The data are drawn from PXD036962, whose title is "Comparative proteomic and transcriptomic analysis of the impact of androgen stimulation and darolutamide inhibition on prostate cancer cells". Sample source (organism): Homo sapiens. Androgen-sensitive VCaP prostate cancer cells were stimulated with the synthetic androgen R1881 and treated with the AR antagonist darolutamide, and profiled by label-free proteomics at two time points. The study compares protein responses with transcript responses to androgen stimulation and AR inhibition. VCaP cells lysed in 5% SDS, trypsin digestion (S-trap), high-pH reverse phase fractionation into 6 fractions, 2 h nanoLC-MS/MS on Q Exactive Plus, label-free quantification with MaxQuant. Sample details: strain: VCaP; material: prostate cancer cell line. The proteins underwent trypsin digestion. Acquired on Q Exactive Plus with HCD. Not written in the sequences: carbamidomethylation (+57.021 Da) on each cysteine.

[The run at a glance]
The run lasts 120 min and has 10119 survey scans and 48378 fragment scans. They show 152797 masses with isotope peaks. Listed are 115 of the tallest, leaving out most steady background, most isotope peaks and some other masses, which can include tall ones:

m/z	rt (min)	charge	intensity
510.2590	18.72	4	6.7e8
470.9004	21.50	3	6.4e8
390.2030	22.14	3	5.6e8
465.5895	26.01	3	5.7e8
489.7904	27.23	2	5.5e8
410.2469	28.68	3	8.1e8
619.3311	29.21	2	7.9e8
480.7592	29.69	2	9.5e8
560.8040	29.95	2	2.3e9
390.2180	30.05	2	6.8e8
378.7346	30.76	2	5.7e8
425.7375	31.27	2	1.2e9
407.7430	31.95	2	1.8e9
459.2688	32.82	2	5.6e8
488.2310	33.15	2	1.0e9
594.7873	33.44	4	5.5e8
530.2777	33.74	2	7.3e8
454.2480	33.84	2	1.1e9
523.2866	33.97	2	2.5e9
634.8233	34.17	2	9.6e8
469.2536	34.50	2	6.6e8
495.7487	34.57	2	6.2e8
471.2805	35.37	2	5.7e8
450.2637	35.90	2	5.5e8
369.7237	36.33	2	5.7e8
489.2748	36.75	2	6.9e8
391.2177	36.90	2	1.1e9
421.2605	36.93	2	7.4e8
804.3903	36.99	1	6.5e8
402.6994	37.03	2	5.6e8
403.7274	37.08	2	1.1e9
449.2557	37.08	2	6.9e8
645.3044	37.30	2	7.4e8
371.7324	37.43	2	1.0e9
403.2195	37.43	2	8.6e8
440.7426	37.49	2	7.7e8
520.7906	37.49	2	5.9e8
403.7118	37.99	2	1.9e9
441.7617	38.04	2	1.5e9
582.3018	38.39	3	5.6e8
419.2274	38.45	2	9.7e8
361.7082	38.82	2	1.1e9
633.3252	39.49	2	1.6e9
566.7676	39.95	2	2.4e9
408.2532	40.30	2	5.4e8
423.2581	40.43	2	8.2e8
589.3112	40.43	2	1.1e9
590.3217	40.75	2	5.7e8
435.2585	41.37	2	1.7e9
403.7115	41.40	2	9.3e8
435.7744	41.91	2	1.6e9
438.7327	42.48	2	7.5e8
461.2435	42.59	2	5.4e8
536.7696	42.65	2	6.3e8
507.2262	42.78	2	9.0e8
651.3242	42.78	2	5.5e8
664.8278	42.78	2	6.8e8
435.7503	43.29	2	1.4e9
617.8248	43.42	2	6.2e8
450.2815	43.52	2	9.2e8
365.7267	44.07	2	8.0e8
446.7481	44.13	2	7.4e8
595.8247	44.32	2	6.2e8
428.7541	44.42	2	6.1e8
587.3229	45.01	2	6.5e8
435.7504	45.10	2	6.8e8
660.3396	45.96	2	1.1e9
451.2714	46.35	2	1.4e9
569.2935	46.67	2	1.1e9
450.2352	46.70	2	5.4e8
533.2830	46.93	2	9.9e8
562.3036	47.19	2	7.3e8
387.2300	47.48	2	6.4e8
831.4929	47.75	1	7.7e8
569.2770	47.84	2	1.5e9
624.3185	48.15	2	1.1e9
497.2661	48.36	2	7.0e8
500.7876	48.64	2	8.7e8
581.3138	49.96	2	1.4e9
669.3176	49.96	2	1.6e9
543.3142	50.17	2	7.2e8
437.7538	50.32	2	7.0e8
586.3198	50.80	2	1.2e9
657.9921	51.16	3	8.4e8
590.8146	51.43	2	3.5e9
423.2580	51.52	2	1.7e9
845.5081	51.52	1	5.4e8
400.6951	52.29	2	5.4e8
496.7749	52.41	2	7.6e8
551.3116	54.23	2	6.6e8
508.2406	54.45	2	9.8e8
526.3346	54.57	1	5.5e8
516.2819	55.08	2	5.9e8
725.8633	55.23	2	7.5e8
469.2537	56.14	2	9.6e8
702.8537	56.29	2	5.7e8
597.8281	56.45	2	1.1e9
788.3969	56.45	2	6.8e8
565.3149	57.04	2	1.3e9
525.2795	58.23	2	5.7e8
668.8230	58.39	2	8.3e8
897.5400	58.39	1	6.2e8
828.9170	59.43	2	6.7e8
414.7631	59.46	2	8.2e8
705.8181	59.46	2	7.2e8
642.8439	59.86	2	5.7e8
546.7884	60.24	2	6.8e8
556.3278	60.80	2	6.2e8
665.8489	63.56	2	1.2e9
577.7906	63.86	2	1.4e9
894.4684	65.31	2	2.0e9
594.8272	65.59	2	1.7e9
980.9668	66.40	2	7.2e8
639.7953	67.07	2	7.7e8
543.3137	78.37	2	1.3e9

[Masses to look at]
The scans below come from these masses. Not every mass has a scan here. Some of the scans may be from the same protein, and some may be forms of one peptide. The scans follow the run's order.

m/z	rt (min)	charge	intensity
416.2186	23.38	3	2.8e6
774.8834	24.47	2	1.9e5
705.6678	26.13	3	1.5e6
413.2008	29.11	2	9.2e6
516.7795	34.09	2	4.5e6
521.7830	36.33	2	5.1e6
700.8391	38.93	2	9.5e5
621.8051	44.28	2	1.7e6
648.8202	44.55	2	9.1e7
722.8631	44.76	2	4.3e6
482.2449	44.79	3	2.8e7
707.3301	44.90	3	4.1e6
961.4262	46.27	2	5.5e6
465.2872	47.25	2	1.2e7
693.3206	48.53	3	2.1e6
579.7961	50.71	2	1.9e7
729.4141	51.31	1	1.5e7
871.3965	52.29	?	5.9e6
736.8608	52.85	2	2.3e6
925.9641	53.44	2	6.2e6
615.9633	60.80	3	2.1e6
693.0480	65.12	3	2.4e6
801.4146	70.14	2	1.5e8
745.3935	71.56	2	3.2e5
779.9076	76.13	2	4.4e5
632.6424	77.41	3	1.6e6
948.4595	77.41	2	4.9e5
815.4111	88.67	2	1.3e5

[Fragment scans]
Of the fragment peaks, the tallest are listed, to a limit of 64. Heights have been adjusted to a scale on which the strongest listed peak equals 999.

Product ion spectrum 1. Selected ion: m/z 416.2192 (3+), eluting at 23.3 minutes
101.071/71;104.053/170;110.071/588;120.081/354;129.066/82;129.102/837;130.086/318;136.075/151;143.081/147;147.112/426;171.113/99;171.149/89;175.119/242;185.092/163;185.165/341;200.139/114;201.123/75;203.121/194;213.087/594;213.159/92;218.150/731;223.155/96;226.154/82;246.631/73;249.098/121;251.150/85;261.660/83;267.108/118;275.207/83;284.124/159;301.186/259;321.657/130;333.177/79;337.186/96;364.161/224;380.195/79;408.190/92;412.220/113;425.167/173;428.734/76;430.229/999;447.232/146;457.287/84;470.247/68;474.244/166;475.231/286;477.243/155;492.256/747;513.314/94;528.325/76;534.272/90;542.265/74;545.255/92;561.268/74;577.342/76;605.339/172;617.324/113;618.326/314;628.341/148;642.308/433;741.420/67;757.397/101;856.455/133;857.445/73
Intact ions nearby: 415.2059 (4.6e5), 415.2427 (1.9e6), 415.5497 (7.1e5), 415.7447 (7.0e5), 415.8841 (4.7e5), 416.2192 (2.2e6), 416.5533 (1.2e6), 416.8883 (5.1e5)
Peptide call: KPEHIPDPDAK (99%)
Fragment ions:
147.112	y1
218.150	y2
333.177	y3
430.229	y4
545.255	y5
642.308	y6
321.657	y6++
226.154	b2
492.256	b4
246.631	b4++
605.339	b5
129.102	y1-H2O
130.086	y1-NH3
200.139	y2-H2O
201.123	y2-NH3
412.220	y4-H2O
337.186	b3-H2O
474.244	b4-H2O
475.231	b4-NH3
577.342	a5
185.092	internal PD-CO
213.087	internal PD
223.155	internal HI-CO
249.098	internal EH-H2O
251.150	internal HI
267.108	internal EH
284.124	internal PDA
364.161	internal PEH
380.195	internal EHI
425.167	internal PDPD
477.243	internal PEHI
110.071	immonium H

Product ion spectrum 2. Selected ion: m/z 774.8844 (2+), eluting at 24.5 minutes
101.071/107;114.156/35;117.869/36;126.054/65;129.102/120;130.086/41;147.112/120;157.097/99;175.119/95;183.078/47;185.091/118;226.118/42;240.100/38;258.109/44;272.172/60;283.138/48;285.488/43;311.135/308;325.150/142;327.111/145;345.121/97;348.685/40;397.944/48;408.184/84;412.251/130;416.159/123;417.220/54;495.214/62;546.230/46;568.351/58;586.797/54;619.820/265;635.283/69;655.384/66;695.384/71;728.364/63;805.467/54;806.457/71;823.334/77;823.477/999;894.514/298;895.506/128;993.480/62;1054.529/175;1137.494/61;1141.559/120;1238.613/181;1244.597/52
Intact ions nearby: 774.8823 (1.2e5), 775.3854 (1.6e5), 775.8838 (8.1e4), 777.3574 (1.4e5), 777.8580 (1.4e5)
Peptide call: [-17.0265]-QAQPSCAPASRPPAK (99%)
Fragment ions:
147.112	y1
412.251	y4
568.351	y5
655.384	y6
823.477	y8
894.514	y9
1054.529	y10
1141.559	y11
1238.613	y12
619.820	y12++
183.078	b2
311.135	b3
408.184	b4
495.214	b5
823.334	b8
1137.494	b11
129.102	y1-H2O
130.086	y1-NH3
805.467	y8-H2O
806.457	y8-NH3
283.138	a3
157.097	internal PS-CO
185.091	internal PS
226.118	internal QP
327.111	internal PSC-H2O
345.121	internal PSC
416.159	internal PSCA
101.071	immonium Q

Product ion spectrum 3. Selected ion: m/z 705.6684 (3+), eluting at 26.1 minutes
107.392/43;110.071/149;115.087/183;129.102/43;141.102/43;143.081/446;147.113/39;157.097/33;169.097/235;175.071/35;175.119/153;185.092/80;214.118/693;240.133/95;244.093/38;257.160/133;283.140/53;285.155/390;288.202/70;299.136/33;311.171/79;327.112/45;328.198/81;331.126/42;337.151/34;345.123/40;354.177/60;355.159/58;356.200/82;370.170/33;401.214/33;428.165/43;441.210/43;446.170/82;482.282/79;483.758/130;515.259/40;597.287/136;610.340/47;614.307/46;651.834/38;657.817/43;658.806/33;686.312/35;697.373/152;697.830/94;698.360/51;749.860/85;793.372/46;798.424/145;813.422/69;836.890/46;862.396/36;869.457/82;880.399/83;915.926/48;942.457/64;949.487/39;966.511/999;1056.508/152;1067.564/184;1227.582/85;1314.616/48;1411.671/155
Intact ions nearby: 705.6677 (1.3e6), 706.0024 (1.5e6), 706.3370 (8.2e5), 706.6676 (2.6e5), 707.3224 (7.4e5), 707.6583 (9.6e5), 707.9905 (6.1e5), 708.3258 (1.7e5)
Peptide call: AAAAASSSSPSCTPATSQGHLR (99%)
Fragment ions:
175.119	y1
288.202	y2
482.282	y4
610.340	y5
697.373	y6
798.424	y7
869.457	y8
966.511	y9
483.758	y9++
1067.564	y10
1227.582	y11
1314.616	y12
657.817	y12++
1411.671	y13
749.860	y14++
793.372	y15++
836.890	y16++
880.399	y17++
915.926	y18++
143.081	b2
214.118	b3
285.155	b4
949.487	y9-NH3
697.830	y13-NH3++
686.312	b9-H2O
115.087	a2
257.160	a4
141.102	internal PA-CO
157.097	internal SP-CO
169.097	internal PA
175.071	internal SS
185.092	internal SP
327.112	internal PSC-H2O
345.123	internal PSC
446.170	internal PSCT
110.071	immonium H

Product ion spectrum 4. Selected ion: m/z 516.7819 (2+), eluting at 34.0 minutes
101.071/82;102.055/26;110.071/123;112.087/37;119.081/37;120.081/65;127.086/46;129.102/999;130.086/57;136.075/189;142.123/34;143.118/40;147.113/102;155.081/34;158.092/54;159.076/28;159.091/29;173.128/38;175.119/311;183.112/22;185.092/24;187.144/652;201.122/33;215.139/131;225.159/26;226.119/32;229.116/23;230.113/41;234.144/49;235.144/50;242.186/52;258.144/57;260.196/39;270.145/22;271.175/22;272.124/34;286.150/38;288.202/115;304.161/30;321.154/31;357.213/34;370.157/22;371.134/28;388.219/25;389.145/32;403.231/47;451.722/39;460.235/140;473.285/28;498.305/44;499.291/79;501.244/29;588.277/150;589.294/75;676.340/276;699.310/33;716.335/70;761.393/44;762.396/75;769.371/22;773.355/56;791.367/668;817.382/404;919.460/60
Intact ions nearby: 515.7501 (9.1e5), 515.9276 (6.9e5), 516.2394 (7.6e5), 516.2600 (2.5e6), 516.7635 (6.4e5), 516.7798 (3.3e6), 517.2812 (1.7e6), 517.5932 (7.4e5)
Peptide call: LKDSWVER (85%)
Fragment ions:
175.119	y1
304.161	y2
403.231	y3
676.340	y5
791.367	y6
919.460	y7
460.235	y7++
242.186	b2
357.213	b3
158.092	y1-NH3
286.150	y2-H2O
773.355	y6-H2O
451.722	y7-NH3++
225.159	b2-NH3
371.134	internal DSW-H2O
389.145	internal DSW
102.055	immonium E
112.087	immonium R-NH3
159.091	immonium W
Probable co-eluting peptide: TITQSYYR (2+, m/z 516.26): b2 215.139, y3 501.244, y4 588.277, y5 716.335, y6 817.382

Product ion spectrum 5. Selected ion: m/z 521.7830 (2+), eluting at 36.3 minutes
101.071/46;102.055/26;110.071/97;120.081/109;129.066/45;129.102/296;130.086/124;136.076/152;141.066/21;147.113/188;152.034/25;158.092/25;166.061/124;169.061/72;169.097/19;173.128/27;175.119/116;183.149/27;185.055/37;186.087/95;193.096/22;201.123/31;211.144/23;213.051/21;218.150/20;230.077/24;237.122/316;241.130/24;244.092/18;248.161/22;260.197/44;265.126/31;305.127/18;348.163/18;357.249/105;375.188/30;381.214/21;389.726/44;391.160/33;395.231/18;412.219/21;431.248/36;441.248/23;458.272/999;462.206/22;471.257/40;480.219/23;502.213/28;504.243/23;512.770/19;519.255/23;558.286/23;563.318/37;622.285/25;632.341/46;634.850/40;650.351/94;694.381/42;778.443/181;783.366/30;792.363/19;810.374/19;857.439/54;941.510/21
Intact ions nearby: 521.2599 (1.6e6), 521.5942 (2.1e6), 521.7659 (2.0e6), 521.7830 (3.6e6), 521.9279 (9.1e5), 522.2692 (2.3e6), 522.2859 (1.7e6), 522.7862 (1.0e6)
Peptide call: TYKENFLK (99%)
Fragment ions:
147.113	y1
260.197	y2
650.351	y5
778.443	y6
389.726	y6++
941.510	y7
471.257	y7++
783.366	b6
129.102	y1-H2O
130.086	y1-NH3
632.341	y5-H2O
381.214	y6-NH3++
504.243	b4-H2O
237.122	a2
391.160	internal ENF
519.255	internal KENF
102.055	immonium E
120.081	immonium F
136.076	immonium Y

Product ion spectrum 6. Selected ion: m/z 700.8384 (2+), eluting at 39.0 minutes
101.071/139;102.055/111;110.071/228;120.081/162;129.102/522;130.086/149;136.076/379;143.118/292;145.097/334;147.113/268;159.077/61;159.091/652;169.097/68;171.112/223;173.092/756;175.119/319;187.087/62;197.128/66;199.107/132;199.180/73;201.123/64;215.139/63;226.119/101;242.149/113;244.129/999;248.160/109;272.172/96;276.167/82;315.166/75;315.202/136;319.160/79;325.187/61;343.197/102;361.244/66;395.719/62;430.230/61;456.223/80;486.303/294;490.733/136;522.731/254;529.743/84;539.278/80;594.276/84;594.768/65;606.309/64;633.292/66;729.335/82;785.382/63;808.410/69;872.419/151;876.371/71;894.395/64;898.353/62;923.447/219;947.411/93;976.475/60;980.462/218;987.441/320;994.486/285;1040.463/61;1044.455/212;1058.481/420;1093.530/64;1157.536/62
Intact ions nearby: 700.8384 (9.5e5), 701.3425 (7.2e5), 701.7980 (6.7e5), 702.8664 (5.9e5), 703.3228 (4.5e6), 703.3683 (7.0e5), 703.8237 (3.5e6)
Peptide call: TAAVAN[+0.9840]SM[+15.9949]NYLTK (99%)
Fragment ions:
147.113	y1
248.160	y2
361.244	y3
785.382	y6
872.419	y7
987.441	y8
1058.481	y9
529.743	y9++
173.092	b2
244.129	b3
343.197	b4
129.102	y1-H2O
130.086	y1-NH3
923.447	y8-CH4SO
994.486	y9-CH4SO
1040.463	y9-H2O
226.119	b3-H2O
325.187	b4-H2O
145.097	a2
315.202	a4
143.118	internal AV-CO
171.112	internal AV
197.128	internal LT-H2O
215.139	internal LT
242.149	internal AAV
136.076	immonium Y

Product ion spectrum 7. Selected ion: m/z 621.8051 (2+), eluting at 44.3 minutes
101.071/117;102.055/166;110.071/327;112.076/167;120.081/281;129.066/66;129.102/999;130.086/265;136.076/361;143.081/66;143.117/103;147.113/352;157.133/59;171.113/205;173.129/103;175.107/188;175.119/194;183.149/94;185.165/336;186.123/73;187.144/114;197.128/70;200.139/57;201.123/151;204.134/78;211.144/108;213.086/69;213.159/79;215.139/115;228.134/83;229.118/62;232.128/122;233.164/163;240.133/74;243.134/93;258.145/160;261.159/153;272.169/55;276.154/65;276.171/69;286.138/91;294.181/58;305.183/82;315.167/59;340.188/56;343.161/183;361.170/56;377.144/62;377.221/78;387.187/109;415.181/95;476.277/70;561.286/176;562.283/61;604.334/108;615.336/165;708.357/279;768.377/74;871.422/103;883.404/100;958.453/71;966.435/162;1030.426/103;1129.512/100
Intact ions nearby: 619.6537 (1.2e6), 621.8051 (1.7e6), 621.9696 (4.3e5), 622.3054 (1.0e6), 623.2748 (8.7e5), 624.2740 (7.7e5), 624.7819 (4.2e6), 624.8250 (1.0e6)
Peptide call: IGNSYFK[+27.9949]EEK (90%)
Fragment ions:
147.113	y1
276.154	y2
561.286	y4
708.357	y5
871.422	y6
958.453	y7
1129.512	y9
171.113	b2
129.102	y1-H2O
130.086	y1-NH3
258.145	y2-H2O
387.187	y3-H2O
143.117	a2
415.181	internal K[+27.9949]EE
102.055	immonium E
120.081	immonium F
136.076	immonium Y

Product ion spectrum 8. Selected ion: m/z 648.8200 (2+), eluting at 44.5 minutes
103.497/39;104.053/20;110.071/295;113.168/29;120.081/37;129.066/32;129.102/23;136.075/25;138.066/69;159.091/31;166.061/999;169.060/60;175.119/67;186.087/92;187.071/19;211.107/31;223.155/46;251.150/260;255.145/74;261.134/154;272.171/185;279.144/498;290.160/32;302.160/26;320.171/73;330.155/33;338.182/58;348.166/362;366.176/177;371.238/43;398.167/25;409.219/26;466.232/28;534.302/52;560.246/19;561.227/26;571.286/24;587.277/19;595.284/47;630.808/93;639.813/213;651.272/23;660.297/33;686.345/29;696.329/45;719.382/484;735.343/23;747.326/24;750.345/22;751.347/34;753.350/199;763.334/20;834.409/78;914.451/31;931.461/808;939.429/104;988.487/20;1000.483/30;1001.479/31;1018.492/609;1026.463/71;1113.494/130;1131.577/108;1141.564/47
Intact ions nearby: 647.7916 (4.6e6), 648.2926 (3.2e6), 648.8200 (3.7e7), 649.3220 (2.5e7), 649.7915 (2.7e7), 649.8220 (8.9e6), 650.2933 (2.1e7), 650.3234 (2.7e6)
Peptide call: [+27.9949]-HLSPDGQYVPR (90%)
Fragment ions:
175.119	y1
272.171	y2
371.238	y3
534.302	y4
719.382	y6
834.409	y7
931.461	y8
466.232	y8++
1018.492	y9
1131.577	y10
166.061	b1
279.144	b2
366.176	b3
763.334	b7
255.145	y2-NH3
1000.483	y9-H2O
261.134	b2-H2O
348.166	b3-H2O
560.246	b5-H2O
138.066	a1
251.150	a2
338.182	a3
735.343	a7
639.813	precursor-H2O++
186.087	internal GQ
398.167	internal PDGQ
561.227	internal PDGQY
660.297	internal PDGQYV
110.071	immonium H
136.075	immonium Y
1001.479	y9-H2O isotope

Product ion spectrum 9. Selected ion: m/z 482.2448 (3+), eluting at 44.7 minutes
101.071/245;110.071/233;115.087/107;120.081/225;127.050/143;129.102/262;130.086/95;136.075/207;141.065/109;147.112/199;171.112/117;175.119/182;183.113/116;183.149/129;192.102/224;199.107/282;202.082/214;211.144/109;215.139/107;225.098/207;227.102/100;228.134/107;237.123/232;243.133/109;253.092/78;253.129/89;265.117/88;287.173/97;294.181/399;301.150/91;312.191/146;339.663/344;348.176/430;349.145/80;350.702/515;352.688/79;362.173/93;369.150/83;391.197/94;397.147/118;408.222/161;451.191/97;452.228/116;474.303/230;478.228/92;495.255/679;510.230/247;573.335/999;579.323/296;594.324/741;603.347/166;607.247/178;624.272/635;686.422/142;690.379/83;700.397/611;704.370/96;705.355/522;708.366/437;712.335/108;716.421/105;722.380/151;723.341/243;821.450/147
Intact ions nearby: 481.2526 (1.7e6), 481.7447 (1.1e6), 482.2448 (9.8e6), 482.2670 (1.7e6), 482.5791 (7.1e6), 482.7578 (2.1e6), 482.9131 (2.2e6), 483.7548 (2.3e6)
Peptide call: GDSHLNVQVSNFK (99%)
Fragment ions:
147.112	y1
294.181	y2
408.222	y3
495.255	y4
594.324	y5
722.380	y6
821.450	y7
397.147	b4
510.230	b5
624.272	b6
723.341	b7
362.173	b7++
129.102	y1-H2O
130.086	y1-NH3
391.197	y3-NH3
478.228	y4-NH3
704.370	y6-H2O
705.355	y6-NH3
352.688	y6-H2O++
607.247	b6-NH3
369.150	a4
301.150	internal VSN
101.071	immonium Q
110.071	immonium H
120.081	immonium F

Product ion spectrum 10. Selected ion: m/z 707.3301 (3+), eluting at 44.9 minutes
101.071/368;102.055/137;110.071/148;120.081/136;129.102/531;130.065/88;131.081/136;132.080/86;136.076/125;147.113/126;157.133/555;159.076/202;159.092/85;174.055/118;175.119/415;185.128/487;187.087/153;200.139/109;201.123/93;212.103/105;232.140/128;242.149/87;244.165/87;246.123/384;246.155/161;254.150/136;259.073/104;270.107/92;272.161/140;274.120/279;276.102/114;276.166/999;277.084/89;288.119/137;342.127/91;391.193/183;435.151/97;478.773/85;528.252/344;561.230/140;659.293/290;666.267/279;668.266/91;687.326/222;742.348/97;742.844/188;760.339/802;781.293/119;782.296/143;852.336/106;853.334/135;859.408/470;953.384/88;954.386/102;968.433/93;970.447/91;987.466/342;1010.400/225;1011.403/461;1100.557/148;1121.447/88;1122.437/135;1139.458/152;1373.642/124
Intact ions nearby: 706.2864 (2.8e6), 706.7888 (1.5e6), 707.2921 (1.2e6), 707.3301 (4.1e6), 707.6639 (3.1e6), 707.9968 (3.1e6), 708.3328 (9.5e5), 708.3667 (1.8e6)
Peptide call: LASAEM[+15.9949]QGSELQVTMHDTR (99%)
Fragment ions:
175.119	y1
276.166	y2
391.193	y3
528.252	y4
659.293	y5
760.339	y6
859.408	y7
987.466	y8
1100.557	y9
1373.642	y12
687.326	y12++
968.433	y17++
185.128	b2
272.161	b3
970.447	y8-NH3
742.348	y13-H2O++
742.844	y13-NH3++
254.150	b3-H2O
157.133	a2
244.165	a3
131.081	internal AS-CO
159.076	internal AS
201.123	internal VT
242.149	internal LQ
259.073	internal EM[+15.9949]-H2O
270.107	internal SAE-H2O
276.102	internal M[+15.9949]Q
277.084	internal EM[+15.9949]
288.119	internal SAE
435.151	internal SAEM[+15.9949]
101.071	immonium Q
102.055	immonium E
110.071	immonium H
Probable co-eluting peptide: SWQGTADGGMMDR (2+, m/z 706.29): b2 274.120, y6 666.267, y7 781.293, y8 852.336, y9 953.384, y10 1010.400, b11 1122.437

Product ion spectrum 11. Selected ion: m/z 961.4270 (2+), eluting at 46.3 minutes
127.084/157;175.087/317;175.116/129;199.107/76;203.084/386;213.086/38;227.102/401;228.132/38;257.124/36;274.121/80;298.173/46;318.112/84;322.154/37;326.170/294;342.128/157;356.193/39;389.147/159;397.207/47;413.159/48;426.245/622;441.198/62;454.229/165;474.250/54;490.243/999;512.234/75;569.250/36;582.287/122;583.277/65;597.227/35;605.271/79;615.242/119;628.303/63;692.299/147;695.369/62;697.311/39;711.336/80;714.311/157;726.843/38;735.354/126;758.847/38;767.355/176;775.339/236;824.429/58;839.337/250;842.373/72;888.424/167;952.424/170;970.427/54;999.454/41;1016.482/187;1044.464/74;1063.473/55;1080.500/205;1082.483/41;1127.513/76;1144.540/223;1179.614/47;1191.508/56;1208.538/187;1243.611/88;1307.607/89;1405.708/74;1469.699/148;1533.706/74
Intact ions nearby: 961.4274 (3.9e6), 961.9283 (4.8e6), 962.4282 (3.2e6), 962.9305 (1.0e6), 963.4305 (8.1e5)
Peptide call: AMADPEVQQIM[+15.9949]SDPAM[+15.9949]R (99%)
Fragment ions:
322.154	y2
490.243	y4
605.271	y5
692.299	y6
839.337	y7
952.424	y8
1208.538	y10
1307.607	y11
1533.706	y13
767.355	y13++
203.084	b2
274.121	b3
389.147	b4
615.242	b6
714.311	b7
842.373	b8
970.427	b9
426.245	y4-CH4SO
628.303	y6-CH4SO
775.339	y7-CH4SO
888.424	y8-CH4SO
1016.482	y9-CH4SO
1144.540	y10-CH4SO
1191.508	y10-NH3
1243.611	y11-CH4SO
1469.699	y13-CH4SO
735.354	y13-CH4SO++
758.847	y13-NH3++
597.227	b6-H2O
175.087	a2
199.107	internal PE-CO
213.086	internal DP
227.102	internal PE
228.132	internal VQ
257.124	internal QQ
318.112	internal MAD
326.170	internal PEV
342.128	internal DPE
356.193	internal VQQ
441.198	internal DPEV
454.229	internal PEVQ
582.287	internal PEVQQ
695.369	internal PEVQQI

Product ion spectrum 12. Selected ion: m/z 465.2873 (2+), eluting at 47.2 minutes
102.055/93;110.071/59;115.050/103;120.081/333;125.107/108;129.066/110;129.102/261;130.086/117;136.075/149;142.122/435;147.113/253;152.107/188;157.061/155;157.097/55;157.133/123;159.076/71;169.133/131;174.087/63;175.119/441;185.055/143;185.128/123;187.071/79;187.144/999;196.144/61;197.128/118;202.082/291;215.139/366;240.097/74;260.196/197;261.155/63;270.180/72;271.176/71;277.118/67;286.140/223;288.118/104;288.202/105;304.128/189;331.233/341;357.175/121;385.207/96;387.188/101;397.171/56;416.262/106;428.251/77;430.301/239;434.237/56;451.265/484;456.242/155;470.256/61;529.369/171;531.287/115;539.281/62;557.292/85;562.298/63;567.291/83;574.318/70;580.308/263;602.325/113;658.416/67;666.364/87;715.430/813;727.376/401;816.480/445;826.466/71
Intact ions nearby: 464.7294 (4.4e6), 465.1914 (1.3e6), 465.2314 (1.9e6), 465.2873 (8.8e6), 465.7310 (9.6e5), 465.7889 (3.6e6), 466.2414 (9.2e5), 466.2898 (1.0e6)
Peptide call: LTGEVVALK (99%)
Fragment ions:
147.113	y1
260.196	y2
331.233	y3
430.301	y4
529.369	y5
658.416	y6
715.430	y7
816.480	y8
215.139	b2
129.102	y1-H2O
130.086	y1-NH3
197.128	b2-H2O
187.144	a2
270.180	internal VVA
286.140	internal GEV
288.118	internal TGE
385.207	internal GEVV
387.188	internal TGEV
102.055	immonium E

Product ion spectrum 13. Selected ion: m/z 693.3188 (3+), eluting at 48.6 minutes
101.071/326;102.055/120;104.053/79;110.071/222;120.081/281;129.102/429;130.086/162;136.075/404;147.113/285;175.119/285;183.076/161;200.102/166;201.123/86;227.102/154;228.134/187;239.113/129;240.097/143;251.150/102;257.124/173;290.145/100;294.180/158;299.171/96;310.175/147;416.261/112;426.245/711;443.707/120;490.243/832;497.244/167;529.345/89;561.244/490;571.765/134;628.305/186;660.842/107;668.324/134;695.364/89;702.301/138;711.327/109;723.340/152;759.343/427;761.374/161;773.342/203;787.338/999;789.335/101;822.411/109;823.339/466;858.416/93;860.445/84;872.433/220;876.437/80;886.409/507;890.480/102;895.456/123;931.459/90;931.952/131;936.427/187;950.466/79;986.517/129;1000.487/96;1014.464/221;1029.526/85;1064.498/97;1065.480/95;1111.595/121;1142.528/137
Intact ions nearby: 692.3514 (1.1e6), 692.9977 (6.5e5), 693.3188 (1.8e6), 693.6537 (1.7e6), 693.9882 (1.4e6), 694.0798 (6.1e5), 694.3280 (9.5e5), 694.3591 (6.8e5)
Peptide call: RAM[+15.9949]ADPEVQQIMSDPAM[+15.9949]R (90%)
Fragment ions:
175.119	y1
490.243	y4
823.339	y7
936.427	y8
561.244	b5
787.338	b7
886.409	b8
443.707	b8++
1014.464	b9
1142.528	b10
571.765	b10++
628.305	b11++
426.245	y4-CH4SO
872.433	y8-CH4SO
1000.487	y9-CH4SO
497.244	b5-CH4SO
723.340	b7-CH4SO
822.411	b8-CH4SO
950.466	b9-CH4SO
759.343	a7
858.416	a8
101.071	immonium Q
102.055	immonium E
104.053	immonium M

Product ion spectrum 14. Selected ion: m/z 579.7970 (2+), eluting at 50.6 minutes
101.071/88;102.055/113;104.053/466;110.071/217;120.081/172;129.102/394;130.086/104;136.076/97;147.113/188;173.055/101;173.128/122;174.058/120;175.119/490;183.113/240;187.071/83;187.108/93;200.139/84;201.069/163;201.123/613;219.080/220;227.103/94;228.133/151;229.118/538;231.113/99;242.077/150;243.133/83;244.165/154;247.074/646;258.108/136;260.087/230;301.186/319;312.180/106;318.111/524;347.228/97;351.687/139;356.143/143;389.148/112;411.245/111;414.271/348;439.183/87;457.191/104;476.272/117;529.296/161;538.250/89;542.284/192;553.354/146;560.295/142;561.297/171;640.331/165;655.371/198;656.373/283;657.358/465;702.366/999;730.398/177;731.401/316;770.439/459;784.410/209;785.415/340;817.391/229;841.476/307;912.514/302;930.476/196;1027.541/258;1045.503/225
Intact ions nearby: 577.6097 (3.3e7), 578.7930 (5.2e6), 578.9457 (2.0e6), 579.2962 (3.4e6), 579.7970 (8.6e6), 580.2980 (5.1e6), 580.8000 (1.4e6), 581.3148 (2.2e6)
Peptide call: MDAAIQDLGPK (99%)
Fragment ions:
147.113	y1
244.165	y2
301.186	y3
414.271	y4
529.296	y5
657.358	y6
770.439	y7
841.476	y8
912.514	y9
1027.541	y10
247.074	b2
318.111	b3
389.148	b4
129.102	y1-H2O
130.086	y1-NH3
640.331	y6-NH3
219.080	a2
258.108	internal DAA
101.071	immonium Q
104.053	immonium M

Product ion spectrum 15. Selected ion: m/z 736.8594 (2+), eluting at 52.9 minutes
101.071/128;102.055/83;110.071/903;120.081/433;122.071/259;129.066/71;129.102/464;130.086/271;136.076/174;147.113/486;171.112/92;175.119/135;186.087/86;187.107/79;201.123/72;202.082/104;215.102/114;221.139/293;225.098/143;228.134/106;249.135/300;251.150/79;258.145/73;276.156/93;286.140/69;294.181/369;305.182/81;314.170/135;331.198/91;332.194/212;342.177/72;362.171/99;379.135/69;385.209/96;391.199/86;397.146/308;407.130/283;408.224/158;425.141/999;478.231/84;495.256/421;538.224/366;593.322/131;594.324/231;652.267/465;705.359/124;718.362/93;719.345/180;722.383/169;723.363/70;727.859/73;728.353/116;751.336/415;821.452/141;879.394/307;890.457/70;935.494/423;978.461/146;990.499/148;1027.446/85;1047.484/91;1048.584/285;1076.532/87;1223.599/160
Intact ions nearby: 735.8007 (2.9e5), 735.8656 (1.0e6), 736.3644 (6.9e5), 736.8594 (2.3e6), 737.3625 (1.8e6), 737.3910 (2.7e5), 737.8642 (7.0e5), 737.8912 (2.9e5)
Relative to scan 9, this peptide measures about 27.99 Da heavier. Recurring here: scan 9's y1, y2, y3, y4, y5, y6 and y7. Moved by the same mass: that scan's b4 to 425.141, b5 to 538.224, b6 to 652.267, b7 to 751.336.
Peptide call: [+27.9949]-GDSHLNVQVSNFK (85%)
Fragment ions:
147.113	y1
294.181	y2
408.224	y3
495.256	y4
594.324	y5
722.383	y6
821.452	y7
935.494	y8
1048.584	y9
593.322	y10++
425.141	b4
538.224	b5
652.267	b6
751.336	b7
879.394	b8
978.461	b9
129.102	y1-H2O
130.086	y1-NH3
391.199	y3-NH3
478.231	y4-NH3
705.359	y6-NH3
407.130	b4-H2O
1047.484	b10-H2O
397.146	a4
727.859	precursor-H2O++
728.353	precursor-NH3++
187.107	internal VS
202.082	internal SN
225.098	internal SH
228.134	internal LN
251.150	internal HL
342.177	internal NVQ
101.071	immonium Q
110.071	immonium H
120.081	immonium F

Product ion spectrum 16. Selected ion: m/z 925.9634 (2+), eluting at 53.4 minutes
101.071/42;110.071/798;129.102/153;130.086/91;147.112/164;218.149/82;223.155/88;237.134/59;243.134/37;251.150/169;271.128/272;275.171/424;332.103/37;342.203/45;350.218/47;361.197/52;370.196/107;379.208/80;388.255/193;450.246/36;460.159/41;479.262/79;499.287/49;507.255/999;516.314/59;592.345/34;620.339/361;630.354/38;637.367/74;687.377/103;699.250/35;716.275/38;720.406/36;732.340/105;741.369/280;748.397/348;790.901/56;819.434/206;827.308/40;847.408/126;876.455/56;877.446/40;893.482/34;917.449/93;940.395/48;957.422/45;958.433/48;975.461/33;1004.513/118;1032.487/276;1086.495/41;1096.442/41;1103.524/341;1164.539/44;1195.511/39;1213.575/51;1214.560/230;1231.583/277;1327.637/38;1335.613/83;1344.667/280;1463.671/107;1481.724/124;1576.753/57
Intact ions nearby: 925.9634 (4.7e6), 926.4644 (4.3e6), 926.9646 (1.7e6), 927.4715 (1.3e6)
Peptide call: [+27.9949]-EIVHIQAGQCGNQIGAK (45%) / [+27.9949]-EIVHLQAGQCGNQIGAK (45%)
I/L variants: identical fragment masses.
Fragment ions, assuming the first:
147.112	y1
218.149	y2
275.171	y3
388.255	y4
516.314	y5
630.354	y6
687.377	y7
847.408	y8
975.461	y9
1032.487	y10
1103.524	y11
1231.583	y12
1344.667	y13
1481.724	y14
741.369	y14++
790.901	y15++
271.128	b2
370.196	b3
507.255	b4
620.339	b5
748.397	b6
819.434	b7
876.455	b8
1004.513	b9
1164.539	b10
1335.613	b12
1463.671	b13
732.340	b13++
1576.753	b14
129.102	y1-H2O
130.086	y1-NH3
499.287	y5-NH3
958.433	y9-NH3
1086.495	y11-NH3
1214.560	y12-NH3
1327.637	y13-NH3
243.134	a2
342.203	a3
479.262	a4
592.345	a5
720.406	a6
917.449	precursor-NH3++
223.155	internal HI-CO
237.134	internal VH
251.150	internal HI
332.103	internal CGN
350.218	internal IVH
379.208	internal HIQ
450.246	internal HIQA
460.159	internal QCGN
101.071	immonium Q
110.071	immonium H

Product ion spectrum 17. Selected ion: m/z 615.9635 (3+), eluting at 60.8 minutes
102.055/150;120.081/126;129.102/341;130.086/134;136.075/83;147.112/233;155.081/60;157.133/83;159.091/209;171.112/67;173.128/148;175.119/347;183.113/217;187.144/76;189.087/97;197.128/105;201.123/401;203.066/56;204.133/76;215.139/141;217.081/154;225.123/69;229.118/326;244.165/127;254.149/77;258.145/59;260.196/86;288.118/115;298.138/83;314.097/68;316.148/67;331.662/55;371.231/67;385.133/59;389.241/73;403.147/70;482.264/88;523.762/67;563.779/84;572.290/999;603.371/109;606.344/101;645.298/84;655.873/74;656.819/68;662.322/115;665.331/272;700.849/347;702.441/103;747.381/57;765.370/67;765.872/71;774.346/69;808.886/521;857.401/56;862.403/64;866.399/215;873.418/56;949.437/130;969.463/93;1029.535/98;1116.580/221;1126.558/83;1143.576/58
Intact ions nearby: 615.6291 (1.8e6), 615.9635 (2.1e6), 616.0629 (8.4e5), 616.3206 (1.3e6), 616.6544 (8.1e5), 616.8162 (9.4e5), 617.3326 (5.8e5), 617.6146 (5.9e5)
Peptide call: LDSEAWPGVLDSERDR at M+1 (99%)
Fragment ions:
175.119	y1
662.322	y5
331.662	y5++
523.762	y9++
1143.576	y10
572.290	y10++
665.331	y11++
700.849	y12++
765.370	y13++
808.886	y14++
866.399	y15++
229.118	b2
316.148	b3
645.298	y5-NH3
563.779	y10-NH3++
656.819	y11-NH3++
857.401	y15-H2O++
298.138	b3-H2O
201.123	a2
155.081	internal PG
189.087	internal SE-CO
203.066	internal DS
217.081	internal SE
254.149	internal PGV
288.118	internal SEA
403.147	internal DSEA
482.264	internal PGVLD
102.055	immonium E
159.091	immonium W
765.872	y13++ isotope

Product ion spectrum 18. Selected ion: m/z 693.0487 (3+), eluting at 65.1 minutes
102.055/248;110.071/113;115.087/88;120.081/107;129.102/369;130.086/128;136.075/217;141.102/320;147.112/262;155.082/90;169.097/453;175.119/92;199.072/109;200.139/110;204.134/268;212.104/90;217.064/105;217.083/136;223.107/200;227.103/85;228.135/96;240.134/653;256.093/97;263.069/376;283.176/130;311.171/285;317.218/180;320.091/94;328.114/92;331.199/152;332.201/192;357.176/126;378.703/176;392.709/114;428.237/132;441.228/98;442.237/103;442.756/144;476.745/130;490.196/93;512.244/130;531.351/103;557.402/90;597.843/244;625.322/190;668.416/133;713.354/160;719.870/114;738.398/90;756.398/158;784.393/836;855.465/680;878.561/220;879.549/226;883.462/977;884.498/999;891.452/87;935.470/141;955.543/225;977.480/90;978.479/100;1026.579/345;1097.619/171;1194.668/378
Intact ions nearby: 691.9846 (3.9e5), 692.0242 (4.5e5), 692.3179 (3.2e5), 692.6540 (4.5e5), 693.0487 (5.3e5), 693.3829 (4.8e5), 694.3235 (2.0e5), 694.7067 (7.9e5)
Peptide call: K[+27.9949]REEAAAVPAAAPDDLALLK (70%)
Fragment ions:
147.112	y1
557.402	y5
884.498	y8
442.756	y8++
955.543	y9
1026.579	y10
1097.619	y11
1194.668	y12
597.843	y12++
442.237	b3
713.354	b6
357.176	b6++
784.393	b7
883.462	b8
130.086	y1-NH3
129.102	a1
756.398	a7
855.465	a8
240.134	internal PAA
311.171	internal PAAA
328.114	internal PDD
625.322	internal PDDLAL
102.055	immonium E

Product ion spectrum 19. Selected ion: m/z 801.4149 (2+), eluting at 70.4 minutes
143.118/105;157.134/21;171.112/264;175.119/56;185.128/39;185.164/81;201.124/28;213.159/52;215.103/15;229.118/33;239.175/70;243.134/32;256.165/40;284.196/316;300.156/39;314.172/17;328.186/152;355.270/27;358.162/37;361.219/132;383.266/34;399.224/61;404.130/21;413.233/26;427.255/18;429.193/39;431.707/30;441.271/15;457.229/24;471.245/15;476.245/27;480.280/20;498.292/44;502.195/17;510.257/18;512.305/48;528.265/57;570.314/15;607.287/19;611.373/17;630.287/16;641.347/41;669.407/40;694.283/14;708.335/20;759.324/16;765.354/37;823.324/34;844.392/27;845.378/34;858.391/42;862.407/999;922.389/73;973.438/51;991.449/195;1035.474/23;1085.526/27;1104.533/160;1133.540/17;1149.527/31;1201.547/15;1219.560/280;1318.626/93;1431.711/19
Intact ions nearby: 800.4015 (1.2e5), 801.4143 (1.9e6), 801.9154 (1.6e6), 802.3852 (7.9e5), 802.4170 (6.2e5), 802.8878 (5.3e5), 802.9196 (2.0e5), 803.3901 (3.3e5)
Peptide call: AVLVDLEPGTMDSVR (99%)
Fragment ions:
175.119	y1
361.219	y3
476.245	y4
607.287	y5
708.335	y6
765.354	y7
862.407	y8
431.707	y8++
991.449	y9
1104.533	y10
1219.560	y11
1318.626	y12
1431.711	y13
171.112	b2
284.196	b3
383.266	b4
498.292	b5
611.373	b6
844.392	y8-H2O
845.378	y8-NH3
973.438	y9-H2O
1201.547	y11-H2O
480.280	b5-H2O
143.118	a2
355.270	a4
185.164	internal VL-CO
201.124	internal DL-CO
213.159	internal VL
215.103	internal VD
229.118	internal DL
243.134	internal LE
328.186	internal LVD
358.162	internal DLE
427.255	internal VLVD
441.271	internal LVDL
457.229	internal VDLE
502.195	internal PGTMD
Probable co-eluting peptide: ALAAQNIVEDM[+15.9949]EQR (2+, m/z 802.39): b2 185.128, b3 256.165, y5 694.283, y6 823.324, y7 922.389, y8 1035.474

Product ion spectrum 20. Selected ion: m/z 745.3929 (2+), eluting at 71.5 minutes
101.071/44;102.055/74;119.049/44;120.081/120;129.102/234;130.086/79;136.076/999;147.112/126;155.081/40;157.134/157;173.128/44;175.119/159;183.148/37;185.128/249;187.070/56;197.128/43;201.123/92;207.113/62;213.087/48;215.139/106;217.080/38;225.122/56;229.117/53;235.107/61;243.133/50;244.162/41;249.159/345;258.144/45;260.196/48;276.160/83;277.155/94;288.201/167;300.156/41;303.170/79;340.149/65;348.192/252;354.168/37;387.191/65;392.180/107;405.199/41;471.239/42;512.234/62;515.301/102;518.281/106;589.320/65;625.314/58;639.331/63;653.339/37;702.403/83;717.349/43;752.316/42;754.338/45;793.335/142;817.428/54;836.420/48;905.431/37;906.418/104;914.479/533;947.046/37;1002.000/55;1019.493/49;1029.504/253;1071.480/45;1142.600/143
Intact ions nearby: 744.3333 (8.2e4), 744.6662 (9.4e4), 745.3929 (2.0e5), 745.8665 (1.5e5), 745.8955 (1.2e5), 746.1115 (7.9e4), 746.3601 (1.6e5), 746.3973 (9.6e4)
Peptide call: LAYIN[+0.9840]PDLALEEK (99%)
Fragment ions:
147.112	y1
405.199	y3
518.281	y4
589.320	y5
702.403	y6
817.428	y7
914.479	y8
1029.504	y9
1142.600	y10
653.339	y11++
185.128	b2
348.192	b3
129.102	y1-H2O
130.086	y1-NH3
258.144	y2-H2O
387.191	y3-H2O
157.134	a2
201.123	internal IN[+0.9840]-CO
207.113	internal AY-CO
213.087	internal N[+0.9840]P
215.139	internal LE-CO
225.122	internal LE-H2O
229.117	internal IN[+0.9840]
235.107	internal AY
243.133	internal LE
249.159	internal YI-CO
277.155	internal YI
300.156	internal DLA
392.180	internal YIN[+0.9840]
639.331	internal PDLALE
102.055	immonium E
136.076	immonium Y

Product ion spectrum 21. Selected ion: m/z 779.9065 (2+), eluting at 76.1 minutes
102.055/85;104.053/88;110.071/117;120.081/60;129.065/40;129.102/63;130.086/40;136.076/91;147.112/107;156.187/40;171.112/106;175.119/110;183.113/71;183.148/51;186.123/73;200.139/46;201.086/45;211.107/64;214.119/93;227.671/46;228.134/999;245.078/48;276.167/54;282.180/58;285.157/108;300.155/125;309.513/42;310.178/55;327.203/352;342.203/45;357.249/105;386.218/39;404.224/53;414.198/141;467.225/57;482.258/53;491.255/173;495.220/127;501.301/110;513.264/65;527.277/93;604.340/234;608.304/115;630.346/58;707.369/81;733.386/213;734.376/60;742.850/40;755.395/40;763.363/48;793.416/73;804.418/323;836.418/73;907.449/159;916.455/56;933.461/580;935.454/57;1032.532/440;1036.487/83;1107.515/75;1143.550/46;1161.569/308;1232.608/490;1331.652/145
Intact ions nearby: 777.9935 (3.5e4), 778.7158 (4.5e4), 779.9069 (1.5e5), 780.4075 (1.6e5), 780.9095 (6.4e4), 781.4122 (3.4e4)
Peptide call: INVAEVEAELSQTR (99%)
Fragment ions:
175.119	y1
276.167	y2
404.224	y3
491.255	y4
604.340	y5
733.386	y6
804.418	y7
933.461	y8
1032.532	y9
1161.569	y10
1232.608	y11
228.134	b2
327.203	b3
527.277	b5
755.395	b7
386.218	y3-H2O
1143.550	y10-H2O
211.107	b2-NH3
310.178	b3-NH3
200.139	a2
171.112	internal VA
186.123	internal NV-CO
201.086	internal AE
214.119	internal NV
285.157	internal NVA
300.155	internal VAE
414.198	internal NVAE
102.055	immonium E

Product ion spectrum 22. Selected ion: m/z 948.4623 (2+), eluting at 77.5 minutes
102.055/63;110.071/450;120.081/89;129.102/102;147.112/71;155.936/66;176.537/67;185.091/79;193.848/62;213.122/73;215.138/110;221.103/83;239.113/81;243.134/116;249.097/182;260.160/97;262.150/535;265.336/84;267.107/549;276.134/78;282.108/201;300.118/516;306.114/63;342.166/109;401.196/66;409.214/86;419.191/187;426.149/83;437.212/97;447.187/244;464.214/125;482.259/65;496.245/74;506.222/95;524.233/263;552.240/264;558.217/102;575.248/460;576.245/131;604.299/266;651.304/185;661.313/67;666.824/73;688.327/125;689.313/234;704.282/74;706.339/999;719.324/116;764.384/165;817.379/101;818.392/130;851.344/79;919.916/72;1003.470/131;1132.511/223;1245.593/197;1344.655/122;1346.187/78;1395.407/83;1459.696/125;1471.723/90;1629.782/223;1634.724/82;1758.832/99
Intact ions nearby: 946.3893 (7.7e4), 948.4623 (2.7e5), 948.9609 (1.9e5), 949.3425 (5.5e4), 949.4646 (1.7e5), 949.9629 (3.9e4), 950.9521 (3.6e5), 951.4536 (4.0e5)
Peptide call: HEGLDVIENAVDNLDSR (99%)
Fragment ions:
262.150	y2
604.299	y5
719.324	y6
818.392	y7
1003.470	y9
1132.511	y10
1245.593	y11
1344.655	y12
1459.696	y13
1629.782	y15
1758.832	y16
267.107	b2
437.212	b4
552.240	b5
651.304	b6
764.384	b7
249.097	b2-H2O
306.114	b3-H2O
239.113	a2
409.214	a4
215.138	internal IE-CO
243.134	internal IE
102.055	immonium E
110.071	immonium H

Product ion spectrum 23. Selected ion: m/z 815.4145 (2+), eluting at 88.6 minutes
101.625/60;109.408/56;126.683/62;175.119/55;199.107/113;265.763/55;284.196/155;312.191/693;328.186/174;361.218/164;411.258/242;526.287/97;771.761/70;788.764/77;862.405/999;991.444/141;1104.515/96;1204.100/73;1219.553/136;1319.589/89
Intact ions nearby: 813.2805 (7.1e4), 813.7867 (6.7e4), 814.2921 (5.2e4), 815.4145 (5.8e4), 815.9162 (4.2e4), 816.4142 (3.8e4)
Against scan 19, the neutral mass is about 28.00 Da heavier. Shared peaks include that scan's y1, y3, y8, y9, y10 and y11. Shifted by that mass: scan 19's b2 to 199.107, b3 to 312.191, b4 to 411.258, b5 to 526.287.
Peptide call: [+27.9949]-AVLVDLEPGTMDSVR (90%)
Fragment ions:
175.119	y1
361.218	y3
862.405	y8
991.444	y9
1104.515	y10
1219.553	y11
199.107	b2
312.191	b3
411.258	b4
526.287	b5
284.196	a3
328.186	internal LVD

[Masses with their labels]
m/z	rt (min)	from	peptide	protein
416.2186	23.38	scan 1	KPEHIPDPDAK	CALR
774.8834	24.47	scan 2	[-17.0265]-QAQPSCAPASRPPAK	BCOR
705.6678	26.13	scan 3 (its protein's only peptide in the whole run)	AAAAASSSSPSCTPATSQGHLR	BEND4 (rests on one peptide)
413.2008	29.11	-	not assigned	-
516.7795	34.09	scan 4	LKDSWVER	CYP51A1
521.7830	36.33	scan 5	TYKENFLK	USP39
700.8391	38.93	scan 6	TAAVAN[+0.9840]SM[+15.9949]NYLTK	UGGT1
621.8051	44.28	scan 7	IGNSYFK[+27.9949]EEK	STIP1
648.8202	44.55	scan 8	[+27.9949]-HLSPDGQYVPR	AGR2
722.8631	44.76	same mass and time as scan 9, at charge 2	GDSHLNVQVSNFK	MTDH
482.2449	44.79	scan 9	GDSHLNVQVSNFK	MTDH
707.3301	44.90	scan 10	LASAEM[+15.9949]QGSELQVTMHDTR	BCAM
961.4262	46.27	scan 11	AMADPEVQQIM[+15.9949]SDPAM[+15.9949]R	STIP1
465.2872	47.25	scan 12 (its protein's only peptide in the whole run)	LTGEVVALK	CDK2 (rests on one peptide)
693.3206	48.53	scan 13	RAM[+15.9949]ADPEVQQIMSDPAM[+15.9949]R	STIP1
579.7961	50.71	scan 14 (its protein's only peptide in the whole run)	MDAAIQDLGPK	TBC1D24 (rests on one peptide)
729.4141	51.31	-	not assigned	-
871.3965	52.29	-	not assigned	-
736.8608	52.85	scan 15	[+27.9949]-GDSHLNVQVSNFK	MTDH
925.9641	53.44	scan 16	[+27.9949]-EIVHIQAGQCGNQIGAK (I or L uncertain)	TUBB4B (or a close relative)
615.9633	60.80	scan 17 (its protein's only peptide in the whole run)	LDSEAWPGVLDSERDR at M+1	WWC1 (rests on one peptide)
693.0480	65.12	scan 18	K[+27.9949]REEAAAVPAAAPDDLALLK (uncertain)	MTDH, if the peptide is right
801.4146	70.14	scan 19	AVLVDLEPGTMDSVR	TUBB4B (or a close relative)
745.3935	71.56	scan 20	LAYIN[+0.9840]PDLALEEK	STIP1
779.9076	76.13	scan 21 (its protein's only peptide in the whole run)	INVAEVEAELSQTR	ZBTB37 (rests on one peptide)
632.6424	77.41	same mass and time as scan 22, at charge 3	HEGLDVIENAVDNLDSR	SRGAP3
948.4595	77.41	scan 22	HEGLDVIENAVDNLDSR	SRGAP3
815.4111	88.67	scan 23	[+27.9949]-AVLVDLEPGTMDSVR	TUBB4B (or a close relative)

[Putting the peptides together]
- Scans 7, 11, 13 and 20: 4 peptides of Stress-induced-phosphoprotein 1 (STIP1, P31948). These scans cover residues 306-315, 352-364 and 488-505 of its 543 residues.
- Scans 16, 19 and 23: 2 peptides of Tubulin beta-4B chain (TUBB4B, P68371). These scans cover residues 3-19 and 63-77 of its 445 residues. Each could also come from a close relative.